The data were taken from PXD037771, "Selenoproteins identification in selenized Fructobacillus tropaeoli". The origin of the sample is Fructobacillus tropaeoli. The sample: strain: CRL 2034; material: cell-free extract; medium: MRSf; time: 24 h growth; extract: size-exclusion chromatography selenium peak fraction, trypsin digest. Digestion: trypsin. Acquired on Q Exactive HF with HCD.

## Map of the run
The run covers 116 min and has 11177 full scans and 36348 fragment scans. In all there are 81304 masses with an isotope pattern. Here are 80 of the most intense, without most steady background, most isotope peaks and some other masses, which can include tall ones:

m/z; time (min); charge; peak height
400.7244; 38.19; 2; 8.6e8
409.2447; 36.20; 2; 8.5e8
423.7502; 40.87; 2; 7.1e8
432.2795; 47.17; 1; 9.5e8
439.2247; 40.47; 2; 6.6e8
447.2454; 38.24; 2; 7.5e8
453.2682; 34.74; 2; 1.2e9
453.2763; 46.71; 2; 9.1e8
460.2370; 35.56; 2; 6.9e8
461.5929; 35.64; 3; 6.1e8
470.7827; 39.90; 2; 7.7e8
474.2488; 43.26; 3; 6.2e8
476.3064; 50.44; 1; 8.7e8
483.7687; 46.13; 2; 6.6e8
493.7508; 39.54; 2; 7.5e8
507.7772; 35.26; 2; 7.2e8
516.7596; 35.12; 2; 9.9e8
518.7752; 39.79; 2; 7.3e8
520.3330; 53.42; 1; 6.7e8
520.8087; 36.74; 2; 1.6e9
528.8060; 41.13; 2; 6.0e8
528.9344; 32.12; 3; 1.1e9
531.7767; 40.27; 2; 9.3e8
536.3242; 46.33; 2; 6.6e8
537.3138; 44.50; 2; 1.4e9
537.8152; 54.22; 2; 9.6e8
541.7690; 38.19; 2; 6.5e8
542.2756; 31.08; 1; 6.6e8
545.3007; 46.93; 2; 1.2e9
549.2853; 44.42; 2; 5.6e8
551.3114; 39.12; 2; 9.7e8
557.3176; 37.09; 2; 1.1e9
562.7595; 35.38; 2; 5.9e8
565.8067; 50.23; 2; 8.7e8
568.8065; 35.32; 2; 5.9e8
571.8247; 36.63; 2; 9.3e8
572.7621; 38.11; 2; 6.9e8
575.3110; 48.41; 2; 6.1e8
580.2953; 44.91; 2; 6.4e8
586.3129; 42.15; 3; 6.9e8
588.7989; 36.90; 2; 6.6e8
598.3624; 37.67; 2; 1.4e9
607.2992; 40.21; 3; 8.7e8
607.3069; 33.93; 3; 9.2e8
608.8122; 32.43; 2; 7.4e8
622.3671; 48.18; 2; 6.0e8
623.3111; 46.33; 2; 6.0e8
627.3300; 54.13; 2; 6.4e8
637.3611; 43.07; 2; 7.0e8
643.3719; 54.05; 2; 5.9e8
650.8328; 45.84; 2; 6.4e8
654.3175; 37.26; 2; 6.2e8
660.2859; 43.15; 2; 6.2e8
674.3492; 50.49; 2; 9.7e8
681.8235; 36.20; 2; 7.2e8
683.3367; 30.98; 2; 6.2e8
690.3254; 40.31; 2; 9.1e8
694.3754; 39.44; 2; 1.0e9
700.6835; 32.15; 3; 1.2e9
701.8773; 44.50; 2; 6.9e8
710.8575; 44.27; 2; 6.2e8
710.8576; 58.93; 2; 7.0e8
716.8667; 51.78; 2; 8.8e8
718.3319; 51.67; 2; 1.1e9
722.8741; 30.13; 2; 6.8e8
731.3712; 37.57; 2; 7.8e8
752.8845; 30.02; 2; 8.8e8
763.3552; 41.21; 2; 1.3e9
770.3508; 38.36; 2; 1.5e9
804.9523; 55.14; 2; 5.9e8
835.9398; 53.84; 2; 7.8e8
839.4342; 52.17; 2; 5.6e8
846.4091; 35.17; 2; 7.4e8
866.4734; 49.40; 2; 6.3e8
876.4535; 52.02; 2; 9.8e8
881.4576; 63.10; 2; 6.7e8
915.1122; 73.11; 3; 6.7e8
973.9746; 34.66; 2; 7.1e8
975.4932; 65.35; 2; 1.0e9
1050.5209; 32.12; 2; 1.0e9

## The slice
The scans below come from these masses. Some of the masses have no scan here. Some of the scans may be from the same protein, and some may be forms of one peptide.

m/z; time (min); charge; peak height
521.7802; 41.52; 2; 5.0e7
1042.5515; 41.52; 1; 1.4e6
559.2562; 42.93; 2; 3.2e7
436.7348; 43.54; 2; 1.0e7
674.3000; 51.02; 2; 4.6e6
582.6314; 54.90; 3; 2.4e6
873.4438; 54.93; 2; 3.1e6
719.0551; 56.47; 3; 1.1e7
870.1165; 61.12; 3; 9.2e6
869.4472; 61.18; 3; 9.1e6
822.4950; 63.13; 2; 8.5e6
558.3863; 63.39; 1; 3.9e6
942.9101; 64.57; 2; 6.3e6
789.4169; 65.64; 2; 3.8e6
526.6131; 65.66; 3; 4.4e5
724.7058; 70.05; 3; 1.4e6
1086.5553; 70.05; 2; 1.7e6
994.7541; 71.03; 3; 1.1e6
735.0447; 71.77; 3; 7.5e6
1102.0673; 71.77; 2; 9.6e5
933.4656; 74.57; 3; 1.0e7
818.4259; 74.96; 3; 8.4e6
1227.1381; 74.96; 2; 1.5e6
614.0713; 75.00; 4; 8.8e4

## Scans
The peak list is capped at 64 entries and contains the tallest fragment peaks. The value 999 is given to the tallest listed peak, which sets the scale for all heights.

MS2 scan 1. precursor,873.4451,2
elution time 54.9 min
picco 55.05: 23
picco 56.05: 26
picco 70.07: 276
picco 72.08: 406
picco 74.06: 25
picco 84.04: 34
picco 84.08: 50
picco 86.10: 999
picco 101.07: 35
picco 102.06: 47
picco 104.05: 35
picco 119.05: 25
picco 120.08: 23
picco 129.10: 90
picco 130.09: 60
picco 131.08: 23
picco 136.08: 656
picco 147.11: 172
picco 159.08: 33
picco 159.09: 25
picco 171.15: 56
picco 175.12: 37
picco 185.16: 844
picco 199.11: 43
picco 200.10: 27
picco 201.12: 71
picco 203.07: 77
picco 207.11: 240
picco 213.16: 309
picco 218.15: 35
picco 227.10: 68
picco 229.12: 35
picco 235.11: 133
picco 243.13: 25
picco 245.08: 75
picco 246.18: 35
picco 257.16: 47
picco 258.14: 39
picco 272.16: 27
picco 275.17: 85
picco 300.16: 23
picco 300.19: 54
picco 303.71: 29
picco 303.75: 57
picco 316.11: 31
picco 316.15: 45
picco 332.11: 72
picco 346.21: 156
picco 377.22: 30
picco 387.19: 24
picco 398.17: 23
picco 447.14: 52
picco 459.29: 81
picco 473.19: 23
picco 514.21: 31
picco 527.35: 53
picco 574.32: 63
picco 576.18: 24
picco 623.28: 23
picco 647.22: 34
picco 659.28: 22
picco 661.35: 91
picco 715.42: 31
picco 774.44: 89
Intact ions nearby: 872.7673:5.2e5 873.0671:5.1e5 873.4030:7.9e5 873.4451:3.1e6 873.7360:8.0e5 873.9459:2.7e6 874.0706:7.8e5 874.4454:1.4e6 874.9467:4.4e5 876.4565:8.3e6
Ranked matches: {"VISDEDEAILSDIAQK": 0.99}
Annotation: 86.10 [L/I immonium], 185.16 [a2], 72.08 [V immonium], 213.16 [b2], 147.11 [y1], 346.21 [y3], 661.35 [y6], 129.10 [y1-H2O], 774.44 [y7], 275.17 [y2], 459.29 [y4], 203.07 [SD internal], 245.08 [DE internal], 332.11 [SDE internal], 201.12 [IS internal], 574.32 [y5], 130.09 [y1-NH3], 300.19 [b3], 447.14 [SDED internal], 84.08 [K-NH3 immonium], 257.16 [y2-H2O], 102.06 [E immonium], 316.15 [ISD internal], 258.14 [y2-NH3], 229.12 [DI internal], 101.07 [Q immonium], 84.04 [E-H2O immonium], 316.11 [DEA internal], 200.10 [AQ internal], 300.16 [DIA internal], 659.28 [b6]

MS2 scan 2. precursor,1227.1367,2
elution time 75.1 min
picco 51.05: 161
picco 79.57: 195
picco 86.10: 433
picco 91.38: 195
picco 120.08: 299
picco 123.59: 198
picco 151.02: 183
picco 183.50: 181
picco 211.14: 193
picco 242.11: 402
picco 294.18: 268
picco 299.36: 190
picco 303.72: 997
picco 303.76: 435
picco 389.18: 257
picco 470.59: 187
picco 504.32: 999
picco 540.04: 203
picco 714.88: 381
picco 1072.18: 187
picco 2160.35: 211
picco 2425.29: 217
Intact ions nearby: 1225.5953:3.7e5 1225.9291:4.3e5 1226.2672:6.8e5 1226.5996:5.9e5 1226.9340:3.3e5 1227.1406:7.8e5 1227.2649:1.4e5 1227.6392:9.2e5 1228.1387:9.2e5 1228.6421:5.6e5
Ranked matches: {"SATFYQETLEQLVPDVQPIFK": 0.60}
Annotation: 504.32 [y4], 86.10 [L/I immonium], 242.11 [b3-H2O], 120.08 [F immonium], 294.18 [y2], 389.18 [b4-H2O]

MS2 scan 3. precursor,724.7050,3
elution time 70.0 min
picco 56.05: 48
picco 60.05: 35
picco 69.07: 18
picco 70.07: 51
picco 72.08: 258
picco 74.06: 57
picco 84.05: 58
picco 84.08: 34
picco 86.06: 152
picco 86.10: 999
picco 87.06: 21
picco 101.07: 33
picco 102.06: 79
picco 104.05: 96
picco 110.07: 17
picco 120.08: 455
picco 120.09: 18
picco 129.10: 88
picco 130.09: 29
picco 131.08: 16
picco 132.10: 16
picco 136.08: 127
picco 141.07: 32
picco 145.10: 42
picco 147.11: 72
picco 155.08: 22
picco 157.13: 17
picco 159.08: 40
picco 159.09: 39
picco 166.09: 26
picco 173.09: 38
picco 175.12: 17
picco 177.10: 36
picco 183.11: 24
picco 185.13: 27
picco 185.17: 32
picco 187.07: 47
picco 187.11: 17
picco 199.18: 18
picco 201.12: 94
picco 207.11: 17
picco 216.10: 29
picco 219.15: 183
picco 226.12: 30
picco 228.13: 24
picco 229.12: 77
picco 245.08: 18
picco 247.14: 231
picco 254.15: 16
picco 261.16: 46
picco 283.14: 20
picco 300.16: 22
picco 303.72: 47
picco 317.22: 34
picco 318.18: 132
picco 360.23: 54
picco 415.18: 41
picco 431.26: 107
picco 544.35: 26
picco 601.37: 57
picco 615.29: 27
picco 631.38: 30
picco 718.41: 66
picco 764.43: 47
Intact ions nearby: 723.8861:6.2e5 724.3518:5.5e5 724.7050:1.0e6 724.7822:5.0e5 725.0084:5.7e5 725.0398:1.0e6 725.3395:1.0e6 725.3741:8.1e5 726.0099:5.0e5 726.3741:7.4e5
Ranked matches: {"VFLAGSDSALSAGFMSSIIGNK": 0.90}
Annotation: 86.10 [L/I immonium], 120.08 [F immonium], 72.08 [V immonium], 247.14 [b2], 219.15 [a2], 318.18 [y3], 431.26 [b4], 104.05 [M immonium], 201.12 [LS internal], 129.10 [y1-H2O], 147.11 [y1], 718.41 [y7], 74.06 [y1 2+], 360.23 [b3], 261.16 [y2], 159.08 [SA internal], 60.05 [S immonium], 84.08 [K-NH3 immonium], 141.07 [SA-H2O internal], 631.38 [y6], 130.09 [y1-NH3], 216.10 [AGS internal], 185.13 [LA internal], 544.35 [y5], 183.11 [LS-H2O internal], 87.06 [N immonium], 157.13 [LA-CO internal], 131.08 [y2 2+]

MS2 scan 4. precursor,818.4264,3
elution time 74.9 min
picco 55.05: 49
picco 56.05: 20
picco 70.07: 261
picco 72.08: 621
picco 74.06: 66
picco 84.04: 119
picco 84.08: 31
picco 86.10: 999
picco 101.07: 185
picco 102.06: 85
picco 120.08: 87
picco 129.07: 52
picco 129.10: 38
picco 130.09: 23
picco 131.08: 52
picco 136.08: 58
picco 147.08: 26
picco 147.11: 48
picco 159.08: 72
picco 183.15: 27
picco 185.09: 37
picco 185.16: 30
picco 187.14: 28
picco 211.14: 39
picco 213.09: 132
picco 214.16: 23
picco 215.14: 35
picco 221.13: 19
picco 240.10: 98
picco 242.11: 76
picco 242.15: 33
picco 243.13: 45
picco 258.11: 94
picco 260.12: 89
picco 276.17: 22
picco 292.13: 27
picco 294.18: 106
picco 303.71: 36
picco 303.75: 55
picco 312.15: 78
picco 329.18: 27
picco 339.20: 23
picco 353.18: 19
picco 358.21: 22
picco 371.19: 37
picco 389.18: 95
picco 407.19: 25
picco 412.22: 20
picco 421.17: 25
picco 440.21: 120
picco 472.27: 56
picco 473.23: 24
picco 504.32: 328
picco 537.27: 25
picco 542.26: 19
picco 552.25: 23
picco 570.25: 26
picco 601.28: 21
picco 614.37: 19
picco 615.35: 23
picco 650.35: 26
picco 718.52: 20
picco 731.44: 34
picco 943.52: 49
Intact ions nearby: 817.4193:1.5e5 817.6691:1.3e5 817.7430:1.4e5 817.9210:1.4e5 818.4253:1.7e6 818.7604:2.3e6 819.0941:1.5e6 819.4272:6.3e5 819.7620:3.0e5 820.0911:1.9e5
Ranked matches: {"SATFYQETLEQLVPDVQPIFK": 0.90}
Annotation: 86.10 [L/I immonium], 72.08 [V immonium], 504.32 [y4], 70.07 [P immonium], 101.07 [Q immonium], 213.09 [PD internal], 440.21 [PDVQ internal], 84.04 [E-H2O immonium], 294.18 [y2], 240.10 [QE-H2O internal], 389.18 [b4-H2O], 258.11 [QE internal], 260.12 [b3], 120.08 [F immonium], 102.06 [E immonium], 312.15 [VPD internal], 242.11 [b3-H2O], 159.08 [b2], 74.06 [y1 2+], 136.08 [Y immonium], 472.27 [y8 2+], 131.08 [a2], 943.52 [y8], 147.11 [y1], 243.13 [LE internal], 211.14 [PI internal], 129.10 [y1-H2O], 371.19 [LEQ internal], 185.09 [PD-CO internal], 215.14 [TL internal], 731.44 [y6], 242.15 [QL internal], 84.08 [K-NH3 immonium], 187.14 [TL-CO internal], 183.15 [PI-CO internal], 292.13 [YQ internal], 650.35 [PDVQPI internal], 570.25 [b5], 407.19 [b4], 421.17 [YQE internal], 537.27 [PDVQP internal], 130.09 [y1-NH3], 552.25 [b5-H2O], 214.16 [QL-CO internal], 339.20 [QPI internal], 615.35 [y5-NH3], 358.21 [PIF internal], 276.17 [y2-H2O], 353.18 [LEQ-H2O internal], 542.26 [a5]

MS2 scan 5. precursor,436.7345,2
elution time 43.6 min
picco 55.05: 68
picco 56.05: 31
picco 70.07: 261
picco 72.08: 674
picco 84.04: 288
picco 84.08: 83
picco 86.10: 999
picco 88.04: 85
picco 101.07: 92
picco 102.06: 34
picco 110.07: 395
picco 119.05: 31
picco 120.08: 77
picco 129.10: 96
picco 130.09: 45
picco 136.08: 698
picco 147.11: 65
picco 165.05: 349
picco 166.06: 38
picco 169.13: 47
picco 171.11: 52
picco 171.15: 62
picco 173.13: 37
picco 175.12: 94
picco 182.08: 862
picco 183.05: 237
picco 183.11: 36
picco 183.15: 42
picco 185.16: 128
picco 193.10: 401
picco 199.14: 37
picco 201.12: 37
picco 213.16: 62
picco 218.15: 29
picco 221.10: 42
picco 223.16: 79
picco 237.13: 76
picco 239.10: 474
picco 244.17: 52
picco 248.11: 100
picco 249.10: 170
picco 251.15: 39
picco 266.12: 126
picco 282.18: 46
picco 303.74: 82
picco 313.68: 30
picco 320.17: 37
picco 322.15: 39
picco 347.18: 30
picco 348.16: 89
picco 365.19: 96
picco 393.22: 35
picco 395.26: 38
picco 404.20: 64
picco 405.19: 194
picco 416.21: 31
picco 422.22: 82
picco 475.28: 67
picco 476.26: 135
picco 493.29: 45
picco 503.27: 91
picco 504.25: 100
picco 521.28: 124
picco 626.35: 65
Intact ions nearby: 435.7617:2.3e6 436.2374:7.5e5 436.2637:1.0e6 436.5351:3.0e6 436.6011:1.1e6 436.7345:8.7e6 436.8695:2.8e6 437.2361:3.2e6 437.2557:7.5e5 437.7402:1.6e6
Ranked matches: {"QHVGVLGY": 0.99}
Annotation: 86.10 [L/I immonium], 182.08 [y1], 136.08 [Y immonium], 72.08 [V immonium], 239.10 [y2], 110.07 [H immonium], 84.04 [Q-NH3 immonium], 405.19 [b4-NH3], 249.10 [b2-NH3], 185.16 [VL-CO internal], 266.12 [b2], 521.28 [b5], 248.11 [b2-H2O], 504.25 [b5-NH3], 365.19 [b3], 101.07 [a1], 503.27 [b5-H2O], 348.16 [b3-NH3], 422.22 [b4], 237.13 [HV internal], 404.20 [b4-H2O], 213.16 [VL internal], 171.11 [LG internal], 493.29 [a5], 393.22 [HVGV internal], 347.18 [b3-H2O]

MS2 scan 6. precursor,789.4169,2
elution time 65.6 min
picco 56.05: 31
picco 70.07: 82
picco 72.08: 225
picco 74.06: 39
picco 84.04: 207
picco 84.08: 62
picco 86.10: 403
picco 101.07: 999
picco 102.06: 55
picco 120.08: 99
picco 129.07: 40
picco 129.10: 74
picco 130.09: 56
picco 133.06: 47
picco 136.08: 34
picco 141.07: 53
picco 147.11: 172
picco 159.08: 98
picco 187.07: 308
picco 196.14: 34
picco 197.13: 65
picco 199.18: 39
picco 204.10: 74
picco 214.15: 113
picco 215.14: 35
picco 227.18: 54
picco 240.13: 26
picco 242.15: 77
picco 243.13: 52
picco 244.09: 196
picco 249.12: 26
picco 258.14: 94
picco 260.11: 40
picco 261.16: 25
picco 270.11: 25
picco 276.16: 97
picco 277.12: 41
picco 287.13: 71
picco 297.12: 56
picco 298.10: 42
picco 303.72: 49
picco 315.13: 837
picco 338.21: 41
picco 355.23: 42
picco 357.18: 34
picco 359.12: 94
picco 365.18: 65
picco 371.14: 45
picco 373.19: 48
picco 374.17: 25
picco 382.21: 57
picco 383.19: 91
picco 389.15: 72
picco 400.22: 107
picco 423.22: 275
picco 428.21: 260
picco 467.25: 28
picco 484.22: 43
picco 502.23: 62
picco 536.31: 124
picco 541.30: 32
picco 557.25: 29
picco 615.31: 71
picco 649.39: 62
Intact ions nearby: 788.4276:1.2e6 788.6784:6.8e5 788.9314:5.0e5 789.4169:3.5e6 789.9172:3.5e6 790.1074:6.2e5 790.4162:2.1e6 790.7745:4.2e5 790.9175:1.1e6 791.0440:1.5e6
Ranked matches: {"ADQIIEMQLLFEK": 0.99}
Annotation: 101.07 [Q immonium], 315.13 [b3], 86.10 [L/I immonium], 187.07 [b2], 423.22 [y3], 428.21 [b4], 84.04 [E-H2O immonium], 244.09 [DQ internal], 147.11 [y1], 536.31 [y4], 214.15 [QI-CO internal], 400.22 [a4], 120.08 [F immonium], 159.08 [a2], 276.16 [y2], 258.14 [y2-H2O], 242.15 [QI internal], 129.10 [y1-H2O], 389.15 [EMQ internal], 287.13 [a3], 649.39 [y5], 84.08 [K-NH3 immonium], 502.23 [IEMQ internal], 297.12 [b3-H2O], 130.09 [y1-NH3], 102.06 [E immonium], 227.18 [II internal], 243.13 [IE internal], 373.19 [MQL internal], 371.14 [EMQ-H2O internal], 298.10 [b3-NH3], 355.23 [QII internal], 277.12 [FE internal], 260.11 [MQ internal], 199.18 [II-CO internal], 215.14 [IE-CO internal], 357.18 [DQI internal], 541.30 [b5], 249.12 [FE-CO internal], 374.17 [IEM internal], 261.16 [LF internal]

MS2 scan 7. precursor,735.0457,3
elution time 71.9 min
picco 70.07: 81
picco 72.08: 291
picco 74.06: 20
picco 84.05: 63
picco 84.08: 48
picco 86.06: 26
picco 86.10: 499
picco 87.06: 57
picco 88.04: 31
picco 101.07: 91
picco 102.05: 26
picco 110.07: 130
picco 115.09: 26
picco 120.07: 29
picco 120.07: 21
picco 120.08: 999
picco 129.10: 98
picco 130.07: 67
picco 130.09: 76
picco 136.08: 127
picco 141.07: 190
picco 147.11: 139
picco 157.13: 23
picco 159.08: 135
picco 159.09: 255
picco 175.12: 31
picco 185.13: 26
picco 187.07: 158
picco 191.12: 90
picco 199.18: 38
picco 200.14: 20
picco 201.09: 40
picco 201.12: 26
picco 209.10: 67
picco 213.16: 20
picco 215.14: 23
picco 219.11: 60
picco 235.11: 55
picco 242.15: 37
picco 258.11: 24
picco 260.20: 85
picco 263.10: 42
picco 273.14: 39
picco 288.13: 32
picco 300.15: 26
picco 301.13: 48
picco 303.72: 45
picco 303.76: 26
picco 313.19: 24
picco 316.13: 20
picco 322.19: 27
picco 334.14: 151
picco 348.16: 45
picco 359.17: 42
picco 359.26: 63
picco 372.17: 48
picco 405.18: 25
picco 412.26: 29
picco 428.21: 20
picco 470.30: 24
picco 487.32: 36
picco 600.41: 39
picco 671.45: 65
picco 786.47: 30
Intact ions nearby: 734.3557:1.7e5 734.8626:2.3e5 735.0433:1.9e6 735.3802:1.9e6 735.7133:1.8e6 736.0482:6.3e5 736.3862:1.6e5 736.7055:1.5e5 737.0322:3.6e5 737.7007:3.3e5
Ranked matches: {"ADFAELAHYVNWDALQVLK": 0.99}
Annotation: 120.08 [F immonium], 86.10 [L/I immonium], 72.08 [V immonium], 159.09 [W immonium], 187.07 [b2], 334.14 [b3], 147.11 [y1], 159.08 [a2], 110.07 [H immonium], 136.08 [Y immonium], 129.10 [y1-H2O], 101.07 [Q immonium], 191.12 [FA-CO internal], 260.20 [y2], 130.09 [y1-NH3], 209.10 [AH internal], 671.45 [y6], 84.05 [E-H2O immonium], 359.26 [y3], 219.11 [FA internal], 87.06 [N immonium], 235.11 [DF-CO internal], 301.13 [HY internal], 372.17 [AHY internal], 84.08 [K-NH3 immonium], 348.16 [FAE internal], 263.10 [DF internal], 201.09 [AE internal], 600.41 [y5], 273.14 [HY-CO internal], 242.15 [LQ internal], 487.32 [y4], 88.04 [D immonium], 786.47 [y7], 412.26 [ALQV internal], 322.19 [LAH internal], 300.15 [DAL internal], 102.05 [E immonium], 185.13 [LA internal], 405.18 [b4], 313.19 [ALQ internal], 157.13 [LA-CO internal], 213.16 [VL internal], 74.06 [y1 2+], 316.13 [b3-H2O]

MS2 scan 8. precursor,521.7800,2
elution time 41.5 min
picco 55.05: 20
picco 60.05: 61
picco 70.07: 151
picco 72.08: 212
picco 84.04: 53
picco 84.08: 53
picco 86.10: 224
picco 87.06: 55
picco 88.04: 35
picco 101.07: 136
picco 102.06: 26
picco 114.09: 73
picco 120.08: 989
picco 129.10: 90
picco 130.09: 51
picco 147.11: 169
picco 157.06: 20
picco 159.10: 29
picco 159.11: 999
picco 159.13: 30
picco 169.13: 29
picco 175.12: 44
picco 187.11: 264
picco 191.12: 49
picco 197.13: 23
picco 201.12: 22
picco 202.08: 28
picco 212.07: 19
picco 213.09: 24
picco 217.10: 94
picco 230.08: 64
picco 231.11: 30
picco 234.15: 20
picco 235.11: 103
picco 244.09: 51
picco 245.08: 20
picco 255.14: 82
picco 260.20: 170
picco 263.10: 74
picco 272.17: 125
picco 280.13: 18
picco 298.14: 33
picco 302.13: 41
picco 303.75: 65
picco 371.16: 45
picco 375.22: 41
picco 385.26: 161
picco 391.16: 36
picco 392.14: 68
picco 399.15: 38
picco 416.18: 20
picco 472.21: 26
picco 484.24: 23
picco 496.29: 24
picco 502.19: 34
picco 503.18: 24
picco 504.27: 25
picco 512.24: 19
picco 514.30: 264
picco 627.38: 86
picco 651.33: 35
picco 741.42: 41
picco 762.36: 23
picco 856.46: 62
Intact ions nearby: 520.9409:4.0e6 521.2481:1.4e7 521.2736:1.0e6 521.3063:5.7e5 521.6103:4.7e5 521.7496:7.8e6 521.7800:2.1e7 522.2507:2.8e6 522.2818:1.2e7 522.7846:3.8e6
Ranked matches: {"SVDNIELPR": 0.99}
Annotation: 159.11 [a2], 514.30 [y4], 187.11 [b2], 86.10 [L/I immonium], 72.08 [V immonium], 385.26 [y3], 70.07 [P immonium], 272.17 [y2], 627.38 [y5], 255.14 [y2-NH3], 230.08 [DN internal], 856.46 [y7], 60.05 [a1], 87.06 [N immonium], 84.04 [E-H2O immonium], 175.12 [y1], 741.42 [y6], 302.13 [b3], 399.15 [b4-NH3], 88.04 [D immonium], 202.08 [DN-CO internal], 102.06 [E immonium], 472.21 [DNIE internal], 496.29 [y4-H2O], 416.18 [b4], 512.24 [b5-NH3]

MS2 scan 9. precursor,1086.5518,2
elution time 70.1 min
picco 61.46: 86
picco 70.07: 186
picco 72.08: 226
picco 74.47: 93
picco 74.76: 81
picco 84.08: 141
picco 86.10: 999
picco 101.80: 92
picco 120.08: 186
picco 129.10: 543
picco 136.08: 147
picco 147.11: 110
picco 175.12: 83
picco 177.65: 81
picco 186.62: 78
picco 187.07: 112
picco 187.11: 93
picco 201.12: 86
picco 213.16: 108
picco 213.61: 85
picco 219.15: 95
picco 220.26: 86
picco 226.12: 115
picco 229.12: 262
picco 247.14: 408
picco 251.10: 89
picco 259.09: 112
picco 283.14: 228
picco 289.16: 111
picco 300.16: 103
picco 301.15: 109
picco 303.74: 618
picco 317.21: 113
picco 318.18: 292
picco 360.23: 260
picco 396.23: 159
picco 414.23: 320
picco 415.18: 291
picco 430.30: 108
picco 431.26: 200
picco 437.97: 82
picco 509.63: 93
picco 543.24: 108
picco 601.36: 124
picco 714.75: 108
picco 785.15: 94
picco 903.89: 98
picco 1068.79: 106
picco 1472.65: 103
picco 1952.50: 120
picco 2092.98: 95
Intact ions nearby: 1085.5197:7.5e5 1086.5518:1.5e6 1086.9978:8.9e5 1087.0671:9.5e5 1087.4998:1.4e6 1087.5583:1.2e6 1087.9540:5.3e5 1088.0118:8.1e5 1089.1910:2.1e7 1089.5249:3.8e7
The same neutral mass as scan 3, at another charge and at about the same time. Shared peaks include that scan's b2, b3, b4, y1 and y3.
Ranked matches: {"VFLAGSDSALSAGFMSSIIGNK": 0.60}
Annotation: 86.10 [L/I immonium], 129.10 [y1-H2O], 247.14 [b2], 414.23 [y4-NH3], 318.18 [y3], 360.23 [b3], 72.08 [V immonium], 431.26 [b4], 120.08 [F immonium], 84.08 [K-NH3 immonium], 147.11 [y1], 301.15 [y3-NH3], 219.15 [a2]
Probably co-isolated: ADIDYSWDEAATAYGNLGIK/2 at m/z 1087.01, with 187.07 [b2], 300.16 [b3], 317.21 [y3], 415.18 [b4], 430.30 [y4], 601.36 [y6]

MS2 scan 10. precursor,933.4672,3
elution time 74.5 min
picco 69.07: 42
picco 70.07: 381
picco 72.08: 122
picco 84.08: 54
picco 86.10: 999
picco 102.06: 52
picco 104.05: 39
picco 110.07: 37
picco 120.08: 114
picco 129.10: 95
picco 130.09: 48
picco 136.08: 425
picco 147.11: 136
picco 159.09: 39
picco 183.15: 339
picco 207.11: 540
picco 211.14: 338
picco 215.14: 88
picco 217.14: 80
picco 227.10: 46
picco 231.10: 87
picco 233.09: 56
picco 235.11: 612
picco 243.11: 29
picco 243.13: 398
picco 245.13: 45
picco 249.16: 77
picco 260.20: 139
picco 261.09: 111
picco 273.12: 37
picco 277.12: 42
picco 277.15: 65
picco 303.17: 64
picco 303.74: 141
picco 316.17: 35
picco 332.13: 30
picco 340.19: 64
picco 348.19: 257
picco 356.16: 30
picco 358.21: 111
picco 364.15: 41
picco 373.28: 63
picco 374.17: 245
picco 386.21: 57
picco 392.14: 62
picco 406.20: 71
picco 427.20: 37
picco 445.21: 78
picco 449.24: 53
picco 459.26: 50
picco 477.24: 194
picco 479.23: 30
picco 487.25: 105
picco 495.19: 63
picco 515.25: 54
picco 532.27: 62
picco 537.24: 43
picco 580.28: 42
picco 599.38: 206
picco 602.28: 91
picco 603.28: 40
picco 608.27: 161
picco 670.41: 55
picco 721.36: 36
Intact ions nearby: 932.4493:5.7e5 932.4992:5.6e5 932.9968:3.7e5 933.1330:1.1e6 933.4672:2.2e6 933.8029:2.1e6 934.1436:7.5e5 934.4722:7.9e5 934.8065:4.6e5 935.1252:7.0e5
Ranked matches: {"AYIEMIPLFEDFETQYHAPEILK selected as M+1": 0.90}
Annotation: 86.10 [L/I immonium], 235.11 [b2], 207.11 [a2], 136.08 [Y immonium], 243.13 [IE internal], 70.07 [P immonium], 183.15 [IP-CO internal], 211.14 [IP internal], 348.19 [b3], 374.17 [IEM internal], 599.38 [y5], 477.24 [b4], 608.27 [b5], 260.20 [y2], 147.11 [y1], 120.08 [F immonium], 261.09 [EM internal], 358.21 [PLF internal], 487.25 [IEMI internal], 129.10 [y1-H2O], 602.28 [PLFED internal], 215.14 [IE-CO internal], 231.10 [ET internal], 217.14 [MI-CO internal], 249.16 [YI-CO internal], 406.20 [YIE internal], 277.15 [YI internal], 340.19 [PEI internal], 373.28 [y3], 392.14 [FED internal], 233.09 [EM-CO internal], 670.41 [y6], 84.08 [K-NH3 immonium], 449.24 [a4], 102.06 [E immonium], 130.09 [y1-NH3], 227.10 [PE internal], 245.13 [MI internal], 537.24 [YIEM internal], 580.28 [a5], 104.05 [M immonium], 110.07 [H immonium], 721.36 [b6], 356.16 [IEM-H2O internal]

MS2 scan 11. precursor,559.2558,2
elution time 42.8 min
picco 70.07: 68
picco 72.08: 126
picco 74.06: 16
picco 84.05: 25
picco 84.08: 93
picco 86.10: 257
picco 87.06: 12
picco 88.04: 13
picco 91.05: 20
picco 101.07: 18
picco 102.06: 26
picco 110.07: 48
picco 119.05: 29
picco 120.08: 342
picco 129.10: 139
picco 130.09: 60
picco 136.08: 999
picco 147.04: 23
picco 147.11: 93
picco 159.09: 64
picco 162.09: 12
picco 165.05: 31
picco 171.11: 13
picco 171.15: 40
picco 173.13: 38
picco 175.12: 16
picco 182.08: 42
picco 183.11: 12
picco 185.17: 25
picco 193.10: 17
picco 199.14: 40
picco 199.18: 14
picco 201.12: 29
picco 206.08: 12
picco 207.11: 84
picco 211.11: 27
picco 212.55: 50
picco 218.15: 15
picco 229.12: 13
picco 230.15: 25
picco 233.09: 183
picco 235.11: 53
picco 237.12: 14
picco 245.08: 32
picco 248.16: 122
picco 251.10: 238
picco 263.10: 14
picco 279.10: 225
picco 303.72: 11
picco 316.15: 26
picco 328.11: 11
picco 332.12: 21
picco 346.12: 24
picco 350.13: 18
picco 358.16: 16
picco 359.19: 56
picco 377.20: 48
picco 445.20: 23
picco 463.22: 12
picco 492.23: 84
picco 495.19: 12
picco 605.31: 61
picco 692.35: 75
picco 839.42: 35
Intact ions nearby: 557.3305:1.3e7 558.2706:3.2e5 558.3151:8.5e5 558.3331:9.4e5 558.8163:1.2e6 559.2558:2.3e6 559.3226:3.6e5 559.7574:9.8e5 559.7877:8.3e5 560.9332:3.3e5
Ranked matches: {"YDFSIDETK": 0.99}
Annotation: 136.08 [Y immonium], 120.08 [F immonium], 86.10 [L/I immonium], 251.10 [a2], 279.10 [b2], 129.10 [y1-H2O], 248.16 [y2], 147.11 [y1], 84.08 [K-NH3 immonium], 207.11 [FS-CO internal], 492.23 [y4], 692.35 [y6], 605.31 [y5], 130.09 [y1-NH3], 359.19 [y3-H2O], 235.11 [FS internal], 377.20 [y3], 173.13 [SI-CO internal], 839.42 [y7], 245.08 [DE internal], 201.12 [SI internal], 316.15 [SID internal], 102.06 [E immonium], 230.15 [y2-H2O], 84.05 [E-H2O immonium], 346.12 [DET internal], 332.12 [DFS-H2O internal], 350.13 [DFS internal], 74.06 [T immonium], 358.16 [IDE internal], 263.10 [DF internal], 229.12 [ID internal], 88.04 [D immonium], 183.11 [SI-H2O internal], 495.19 [b4-H2O], 463.22 [DFSI internal], 328.11 [DET-H2O internal]

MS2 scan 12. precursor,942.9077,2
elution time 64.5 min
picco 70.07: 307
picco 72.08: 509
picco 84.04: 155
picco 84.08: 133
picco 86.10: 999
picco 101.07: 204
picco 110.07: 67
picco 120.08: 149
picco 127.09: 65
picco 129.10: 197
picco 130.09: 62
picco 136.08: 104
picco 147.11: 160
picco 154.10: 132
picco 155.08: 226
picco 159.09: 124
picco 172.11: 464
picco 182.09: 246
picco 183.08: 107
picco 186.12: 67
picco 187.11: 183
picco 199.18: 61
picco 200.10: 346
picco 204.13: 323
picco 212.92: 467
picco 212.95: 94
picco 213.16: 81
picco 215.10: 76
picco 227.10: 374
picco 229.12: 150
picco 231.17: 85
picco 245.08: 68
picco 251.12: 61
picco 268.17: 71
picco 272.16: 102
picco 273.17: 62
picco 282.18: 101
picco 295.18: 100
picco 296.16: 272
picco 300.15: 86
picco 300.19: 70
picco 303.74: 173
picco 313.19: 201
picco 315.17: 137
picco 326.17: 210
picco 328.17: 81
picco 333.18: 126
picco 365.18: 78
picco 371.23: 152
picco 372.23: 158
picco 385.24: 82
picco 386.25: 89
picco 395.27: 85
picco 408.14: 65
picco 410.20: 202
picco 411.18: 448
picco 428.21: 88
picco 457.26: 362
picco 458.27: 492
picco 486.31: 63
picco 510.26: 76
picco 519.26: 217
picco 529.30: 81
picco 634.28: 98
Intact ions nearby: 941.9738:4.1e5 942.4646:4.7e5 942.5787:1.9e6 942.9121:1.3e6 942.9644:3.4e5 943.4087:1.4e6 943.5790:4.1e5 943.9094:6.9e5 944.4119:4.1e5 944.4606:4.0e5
Ranked matches: {"QALDVDEYMWDWEGK": 0.99}
Annotation: 86.10 [L/I immonium], 72.08 [V immonium], 172.11 [a2], 411.18 [b4-NH3], 200.10 [b2], 204.13 [y2], 296.16 [b3-NH3], 182.09 [b2-H2O], 519.26 [y4], 101.07 [a1], 410.20 [b4-H2O], 313.19 [b3], 129.10 [y1-H2O], 187.11 [y2-NH3], 147.11 [y1], 84.04 [E-H2O immonium], 229.12 [LD internal], 315.17 [y3-H2O], 84.08 [K-NH3 immonium], 333.18 [y3], 159.09 [W immonium], 183.08 [b2-NH3], 136.08 [Y immonium], 295.18 [b3-H2O], 634.28 [y5], 428.21 [b4], 300.15 [ALD internal], 510.26 [b5-NH3], 215.10 [DV internal], 245.08 [DE internal], 186.12 [y2-H2O], 408.14 [DEY internal], 130.09 [y1-NH3]

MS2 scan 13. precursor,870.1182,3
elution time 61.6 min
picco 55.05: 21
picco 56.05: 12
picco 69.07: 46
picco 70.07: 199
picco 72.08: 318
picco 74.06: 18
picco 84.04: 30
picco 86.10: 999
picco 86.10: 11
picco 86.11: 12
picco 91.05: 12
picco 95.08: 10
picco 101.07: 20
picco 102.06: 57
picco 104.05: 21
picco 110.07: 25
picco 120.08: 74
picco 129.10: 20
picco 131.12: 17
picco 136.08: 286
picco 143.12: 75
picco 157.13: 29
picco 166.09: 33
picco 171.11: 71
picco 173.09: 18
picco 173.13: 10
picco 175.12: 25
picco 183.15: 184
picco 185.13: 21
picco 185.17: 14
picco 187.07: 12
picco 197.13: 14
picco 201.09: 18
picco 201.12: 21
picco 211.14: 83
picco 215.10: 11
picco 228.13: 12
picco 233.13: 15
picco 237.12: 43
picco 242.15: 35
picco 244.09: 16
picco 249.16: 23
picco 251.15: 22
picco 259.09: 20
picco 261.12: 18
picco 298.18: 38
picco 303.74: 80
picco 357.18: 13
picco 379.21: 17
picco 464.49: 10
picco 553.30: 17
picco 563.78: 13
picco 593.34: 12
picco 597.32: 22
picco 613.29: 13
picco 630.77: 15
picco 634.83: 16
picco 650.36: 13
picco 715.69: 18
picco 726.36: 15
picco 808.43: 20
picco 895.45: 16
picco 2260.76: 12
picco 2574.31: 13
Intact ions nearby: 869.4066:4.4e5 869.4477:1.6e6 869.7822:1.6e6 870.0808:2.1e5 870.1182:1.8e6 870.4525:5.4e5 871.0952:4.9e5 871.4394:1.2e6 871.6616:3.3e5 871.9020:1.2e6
Ranked matches: {"LHQFAEEEGIAIYPISGTGSAIFR selected as M+2": 0.98}
Annotation: 86.10 [L/I immonium], 136.08 [Y immonium], 70.07 [P immonium], 183.15 [PI-CO internal], 211.14 [PI internal], 143.12 [GI-CO internal], 120.08 [F immonium], 171.11 [GI internal], 102.06 [E immonium], 298.18 [PIS internal], 242.15 [GIA internal], 84.04 [E-H2O immonium], 157.13 [IA-CO internal], 175.12 [y1], 110.07 [H immonium], 251.15 [b2], 597.32 [b5], 201.12 [IS internal], 185.13 [IA internal], 808.43 [y8], 101.07 [Q immonium], 259.09 [EE internal], 173.09 [AE-CO internal], 201.09 [AE internal], 74.06 [T immonium], 261.12 [YP internal], 379.21 [b3], 553.30 [y11 2+], 895.45 [y9], 634.83 [y12 2+], 726.36 [b6], 233.13 [YP-CO internal], 613.29 [b11 2+], 650.36 [y6], 187.07 [EG internal], 593.34 [y5], 173.13 [IS-CO internal]

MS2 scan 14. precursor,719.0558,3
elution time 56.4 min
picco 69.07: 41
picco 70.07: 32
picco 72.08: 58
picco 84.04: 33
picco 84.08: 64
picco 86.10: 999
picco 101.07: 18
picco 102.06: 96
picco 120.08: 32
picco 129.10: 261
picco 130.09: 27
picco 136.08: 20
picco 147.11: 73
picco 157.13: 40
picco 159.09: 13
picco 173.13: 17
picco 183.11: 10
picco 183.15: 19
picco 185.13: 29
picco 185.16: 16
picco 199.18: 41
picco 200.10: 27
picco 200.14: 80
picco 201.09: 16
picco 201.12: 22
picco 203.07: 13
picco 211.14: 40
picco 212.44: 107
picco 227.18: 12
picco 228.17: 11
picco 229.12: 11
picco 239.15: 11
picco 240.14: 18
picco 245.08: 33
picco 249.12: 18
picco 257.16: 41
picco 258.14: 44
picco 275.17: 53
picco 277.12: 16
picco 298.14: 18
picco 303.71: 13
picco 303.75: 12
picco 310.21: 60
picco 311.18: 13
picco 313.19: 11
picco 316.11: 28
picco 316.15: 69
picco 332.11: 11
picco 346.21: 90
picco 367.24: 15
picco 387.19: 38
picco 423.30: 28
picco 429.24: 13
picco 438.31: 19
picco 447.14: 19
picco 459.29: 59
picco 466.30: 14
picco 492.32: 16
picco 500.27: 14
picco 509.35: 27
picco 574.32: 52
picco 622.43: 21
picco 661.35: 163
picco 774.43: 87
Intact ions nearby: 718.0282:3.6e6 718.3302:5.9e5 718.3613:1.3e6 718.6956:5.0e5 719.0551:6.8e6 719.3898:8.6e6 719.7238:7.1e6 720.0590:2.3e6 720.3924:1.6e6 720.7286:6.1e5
Compared with scan 1, this peptide measures about 409.27 Da heavier. The peaks in common include that scan's y1, y2, y3, y4, y5, y6 and y7. Moved by the same mass: scan 1's b2 to 622.43 (b6 here).
Ranked matches: {"AKPLVISDEDEAILSDIAQK": 0.99}
Annotation: 86.10 [L/I immonium], 129.10 [y1-H2O], 661.35 [y6], 102.06 [E immonium], 346.21 [y3], 774.43 [y7], 200.14 [b2], 147.11 [y1], 316.15 [ISD internal], 84.08 [K-NH3 immonium], 310.21 [PLV internal], 459.29 [y4], 72.08 [V immonium], 275.17 [y2], 574.32 [y5], 258.14 [y2-NH3], 257.16 [y2-H2O], 199.18 [IL-CO internal], 211.14 [PL internal], 157.13 [AI-CO internal], 387.19 [SDIA internal], 84.04 [E-H2O immonium], 245.08 [DE internal], 70.07 [P immonium], 185.13 [AI internal], 316.11 [DEA internal], 423.30 [PLVI internal], 200.10 [AQ internal], 130.09 [y1-NH3], 509.35 [b5], 201.12 [IS internal], 622.43 [b6], 183.15 [PL-CO internal], 447.14 [SDED internal], 438.31 [KPLV internal], 298.14 [ISD-H2O internal], 101.07 [Q immonium], 173.13 [IS-CO internal], 492.32 [b5-NH3], 201.09 [EA internal], 203.07 [SD internal], 429.24 [ILSD internal], 227.18 [IL internal], 332.11 [SDE internal], 229.12 [DI internal], 313.19 [IAQ internal], 183.11 [b2-NH3]

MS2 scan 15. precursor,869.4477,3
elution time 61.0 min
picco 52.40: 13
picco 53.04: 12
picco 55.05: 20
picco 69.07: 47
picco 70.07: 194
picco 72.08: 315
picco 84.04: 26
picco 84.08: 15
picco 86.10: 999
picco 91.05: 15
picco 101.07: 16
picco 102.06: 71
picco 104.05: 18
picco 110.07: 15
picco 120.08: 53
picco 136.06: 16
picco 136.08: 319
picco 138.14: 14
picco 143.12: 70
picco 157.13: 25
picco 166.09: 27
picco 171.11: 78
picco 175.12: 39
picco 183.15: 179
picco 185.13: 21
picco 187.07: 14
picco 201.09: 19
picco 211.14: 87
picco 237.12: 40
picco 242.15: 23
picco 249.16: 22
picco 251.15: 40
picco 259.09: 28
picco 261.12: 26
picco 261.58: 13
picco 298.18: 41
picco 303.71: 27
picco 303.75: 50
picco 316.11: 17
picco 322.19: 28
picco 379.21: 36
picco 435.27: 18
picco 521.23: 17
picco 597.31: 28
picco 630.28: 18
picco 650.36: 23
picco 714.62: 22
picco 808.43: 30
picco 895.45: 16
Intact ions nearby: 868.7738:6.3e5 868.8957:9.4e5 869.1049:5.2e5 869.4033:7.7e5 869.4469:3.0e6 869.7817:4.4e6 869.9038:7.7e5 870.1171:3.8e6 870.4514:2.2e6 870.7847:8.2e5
Ranked matches: {"LHQFAEEEGIAIYPISGTGSAIFR": 0.90}
Annotation: 86.10 [L/I immonium], 136.08 [Y immonium], 70.07 [P immonium], 183.15 [PI-CO internal], 211.14 [PI internal], 171.11 [GI internal], 102.06 [E immonium], 143.12 [GI-CO internal], 120.08 [F immonium], 298.18 [PIS internal], 251.15 [b2], 175.12 [y1], 379.21 [b3], 808.43 [y8], 597.31 [b5], 259.09 [EE internal], 322.19 [y2], 84.04 [E-H2O immonium], 261.12 [YP internal], 157.13 [IA-CO internal], 650.36 [y6], 242.15 [GIA internal], 185.13 [IA internal], 201.09 [AE internal], 435.27 [y3], 316.11 [EEG internal], 521.23 [b9 2+], 101.07 [Q immonium], 895.45 [y9], 110.07 [H immonium], 187.07 [EG internal]

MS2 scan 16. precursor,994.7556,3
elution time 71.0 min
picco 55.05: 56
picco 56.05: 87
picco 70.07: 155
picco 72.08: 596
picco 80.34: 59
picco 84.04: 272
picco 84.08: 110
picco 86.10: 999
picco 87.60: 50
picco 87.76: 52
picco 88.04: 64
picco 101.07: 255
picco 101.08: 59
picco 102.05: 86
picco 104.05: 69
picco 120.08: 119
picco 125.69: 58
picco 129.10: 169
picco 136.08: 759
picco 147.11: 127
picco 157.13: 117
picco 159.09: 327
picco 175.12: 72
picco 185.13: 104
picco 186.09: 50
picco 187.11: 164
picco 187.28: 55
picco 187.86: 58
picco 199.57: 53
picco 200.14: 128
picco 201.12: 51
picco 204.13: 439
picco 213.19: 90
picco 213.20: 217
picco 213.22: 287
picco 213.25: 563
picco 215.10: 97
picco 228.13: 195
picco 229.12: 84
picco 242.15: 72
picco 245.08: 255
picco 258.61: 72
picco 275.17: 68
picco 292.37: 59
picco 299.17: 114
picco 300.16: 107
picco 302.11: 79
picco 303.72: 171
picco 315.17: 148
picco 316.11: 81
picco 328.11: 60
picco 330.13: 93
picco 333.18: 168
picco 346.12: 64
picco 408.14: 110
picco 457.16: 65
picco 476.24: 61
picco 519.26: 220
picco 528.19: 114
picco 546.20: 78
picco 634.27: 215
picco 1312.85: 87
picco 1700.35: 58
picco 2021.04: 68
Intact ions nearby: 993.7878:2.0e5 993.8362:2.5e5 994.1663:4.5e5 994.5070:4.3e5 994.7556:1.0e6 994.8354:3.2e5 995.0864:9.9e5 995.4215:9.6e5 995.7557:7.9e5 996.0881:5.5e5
Against scan 12, the neutral mass is about 1097.44 Da heavier. Recurring here: scan 12's y1, y2, y3 and y4.
Ranked matches: {"ETDEAFQNYQALDVDEYMWDWEGK": 0.90}
Annotation: 86.10 [L/I immonium], 136.08 [Y immonium], 72.08 [V immonium], 204.13 [y2], 159.09 [W immonium], 84.04 [E-H2O immonium], 101.07 [Q immonium], 245.08 [DE internal], 519.26 [y4], 129.10 [y1-H2O], 333.18 [y3], 187.11 [y2-NH3], 315.17 [y3-H2O], 147.11 [y1], 120.08 [F immonium], 157.13 [AL-CO internal], 528.19 [b5-H2O], 408.14 [DEY internal], 84.08 [K-NH3 immonium], 300.16 [ALD internal], 185.13 [AL internal], 215.10 [DV internal], 330.13 [DVD internal], 102.05 [a1], 229.12 [LD internal], 316.11 [DEA internal], 302.11 [WD internal], 546.20 [b5], 104.05 [M immonium], 346.12 [b3], 88.04 [D immonium], 328.11 [b3-H2O], 201.12 [LD-CO internal]

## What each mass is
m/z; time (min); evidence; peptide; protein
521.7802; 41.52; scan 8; SVDNIELPR; ppcA
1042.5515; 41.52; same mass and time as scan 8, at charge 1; SVDNIELPR; ppcA
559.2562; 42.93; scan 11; YDFSIDETK; ppcA
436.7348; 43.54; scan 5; QHVGVLGY; ppcA
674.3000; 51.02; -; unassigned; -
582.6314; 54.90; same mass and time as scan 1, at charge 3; VISDEDEAILSDIAQK; ppcA
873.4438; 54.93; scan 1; VISDEDEAILSDIAQK; ppcA
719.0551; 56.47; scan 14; AKPLVISDEDEAILSDIAQK; ppcA
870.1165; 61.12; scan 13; LHQFAEEEGIAIYPISGTGSAIFR selected as M+2; ppcA
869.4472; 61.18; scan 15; LHQFAEEEGIAIYPISGTGSAIFR; ppcA
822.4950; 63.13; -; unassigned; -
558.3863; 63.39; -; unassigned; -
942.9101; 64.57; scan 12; QALDVDEYMWDWEGK; ppcA
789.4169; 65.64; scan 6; ADQIIEMQLLFEK; ppcA
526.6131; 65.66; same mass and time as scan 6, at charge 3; ADQIIEMQLLFEK; ppcA
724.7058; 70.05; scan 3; VFLAGSDSALSAGFMSSIIGNK; ppcA
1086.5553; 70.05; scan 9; VFLAGSDSALSAGFMSSIIGNK (uncertain); ppcA, if the peptide is right
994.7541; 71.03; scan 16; ETDEAFQNYQALDVDEYMWDWEGK; ppcA
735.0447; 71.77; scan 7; ADFAELAHYVNWDALQVLK; ppcA
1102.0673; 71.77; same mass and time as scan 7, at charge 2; ADFAELAHYVNWDALQVLK; ppcA
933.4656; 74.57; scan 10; AYIEMIPLFEDFETQYHAPEILK selected as M+1; ppcA
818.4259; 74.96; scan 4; SATFYQETLEQLVPDVQPIFK; ppcA
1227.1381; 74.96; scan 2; SATFYQETLEQLVPDVQPIFK (uncertain); ppcA, if the peptide is right
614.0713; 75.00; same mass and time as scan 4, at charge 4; SATFYQETLEQLVPDVQPIFK; ppcA

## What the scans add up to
- Scans 1, 3, 4, 5, 6, 7, 8, 10, 11, 12, 13, 14, 15 and 16: 13 peptides of Phosphoenolpyruvate carboxylase (ppcA, A0A3F3H8B0). These scans cover residues 36-59, 138-150, 167-189, 208-229, 235-258, 287-295, 308-348, 358-365, 368-376 and 420-438 of its 505 residues. Scans 2 and 9 may belong here too.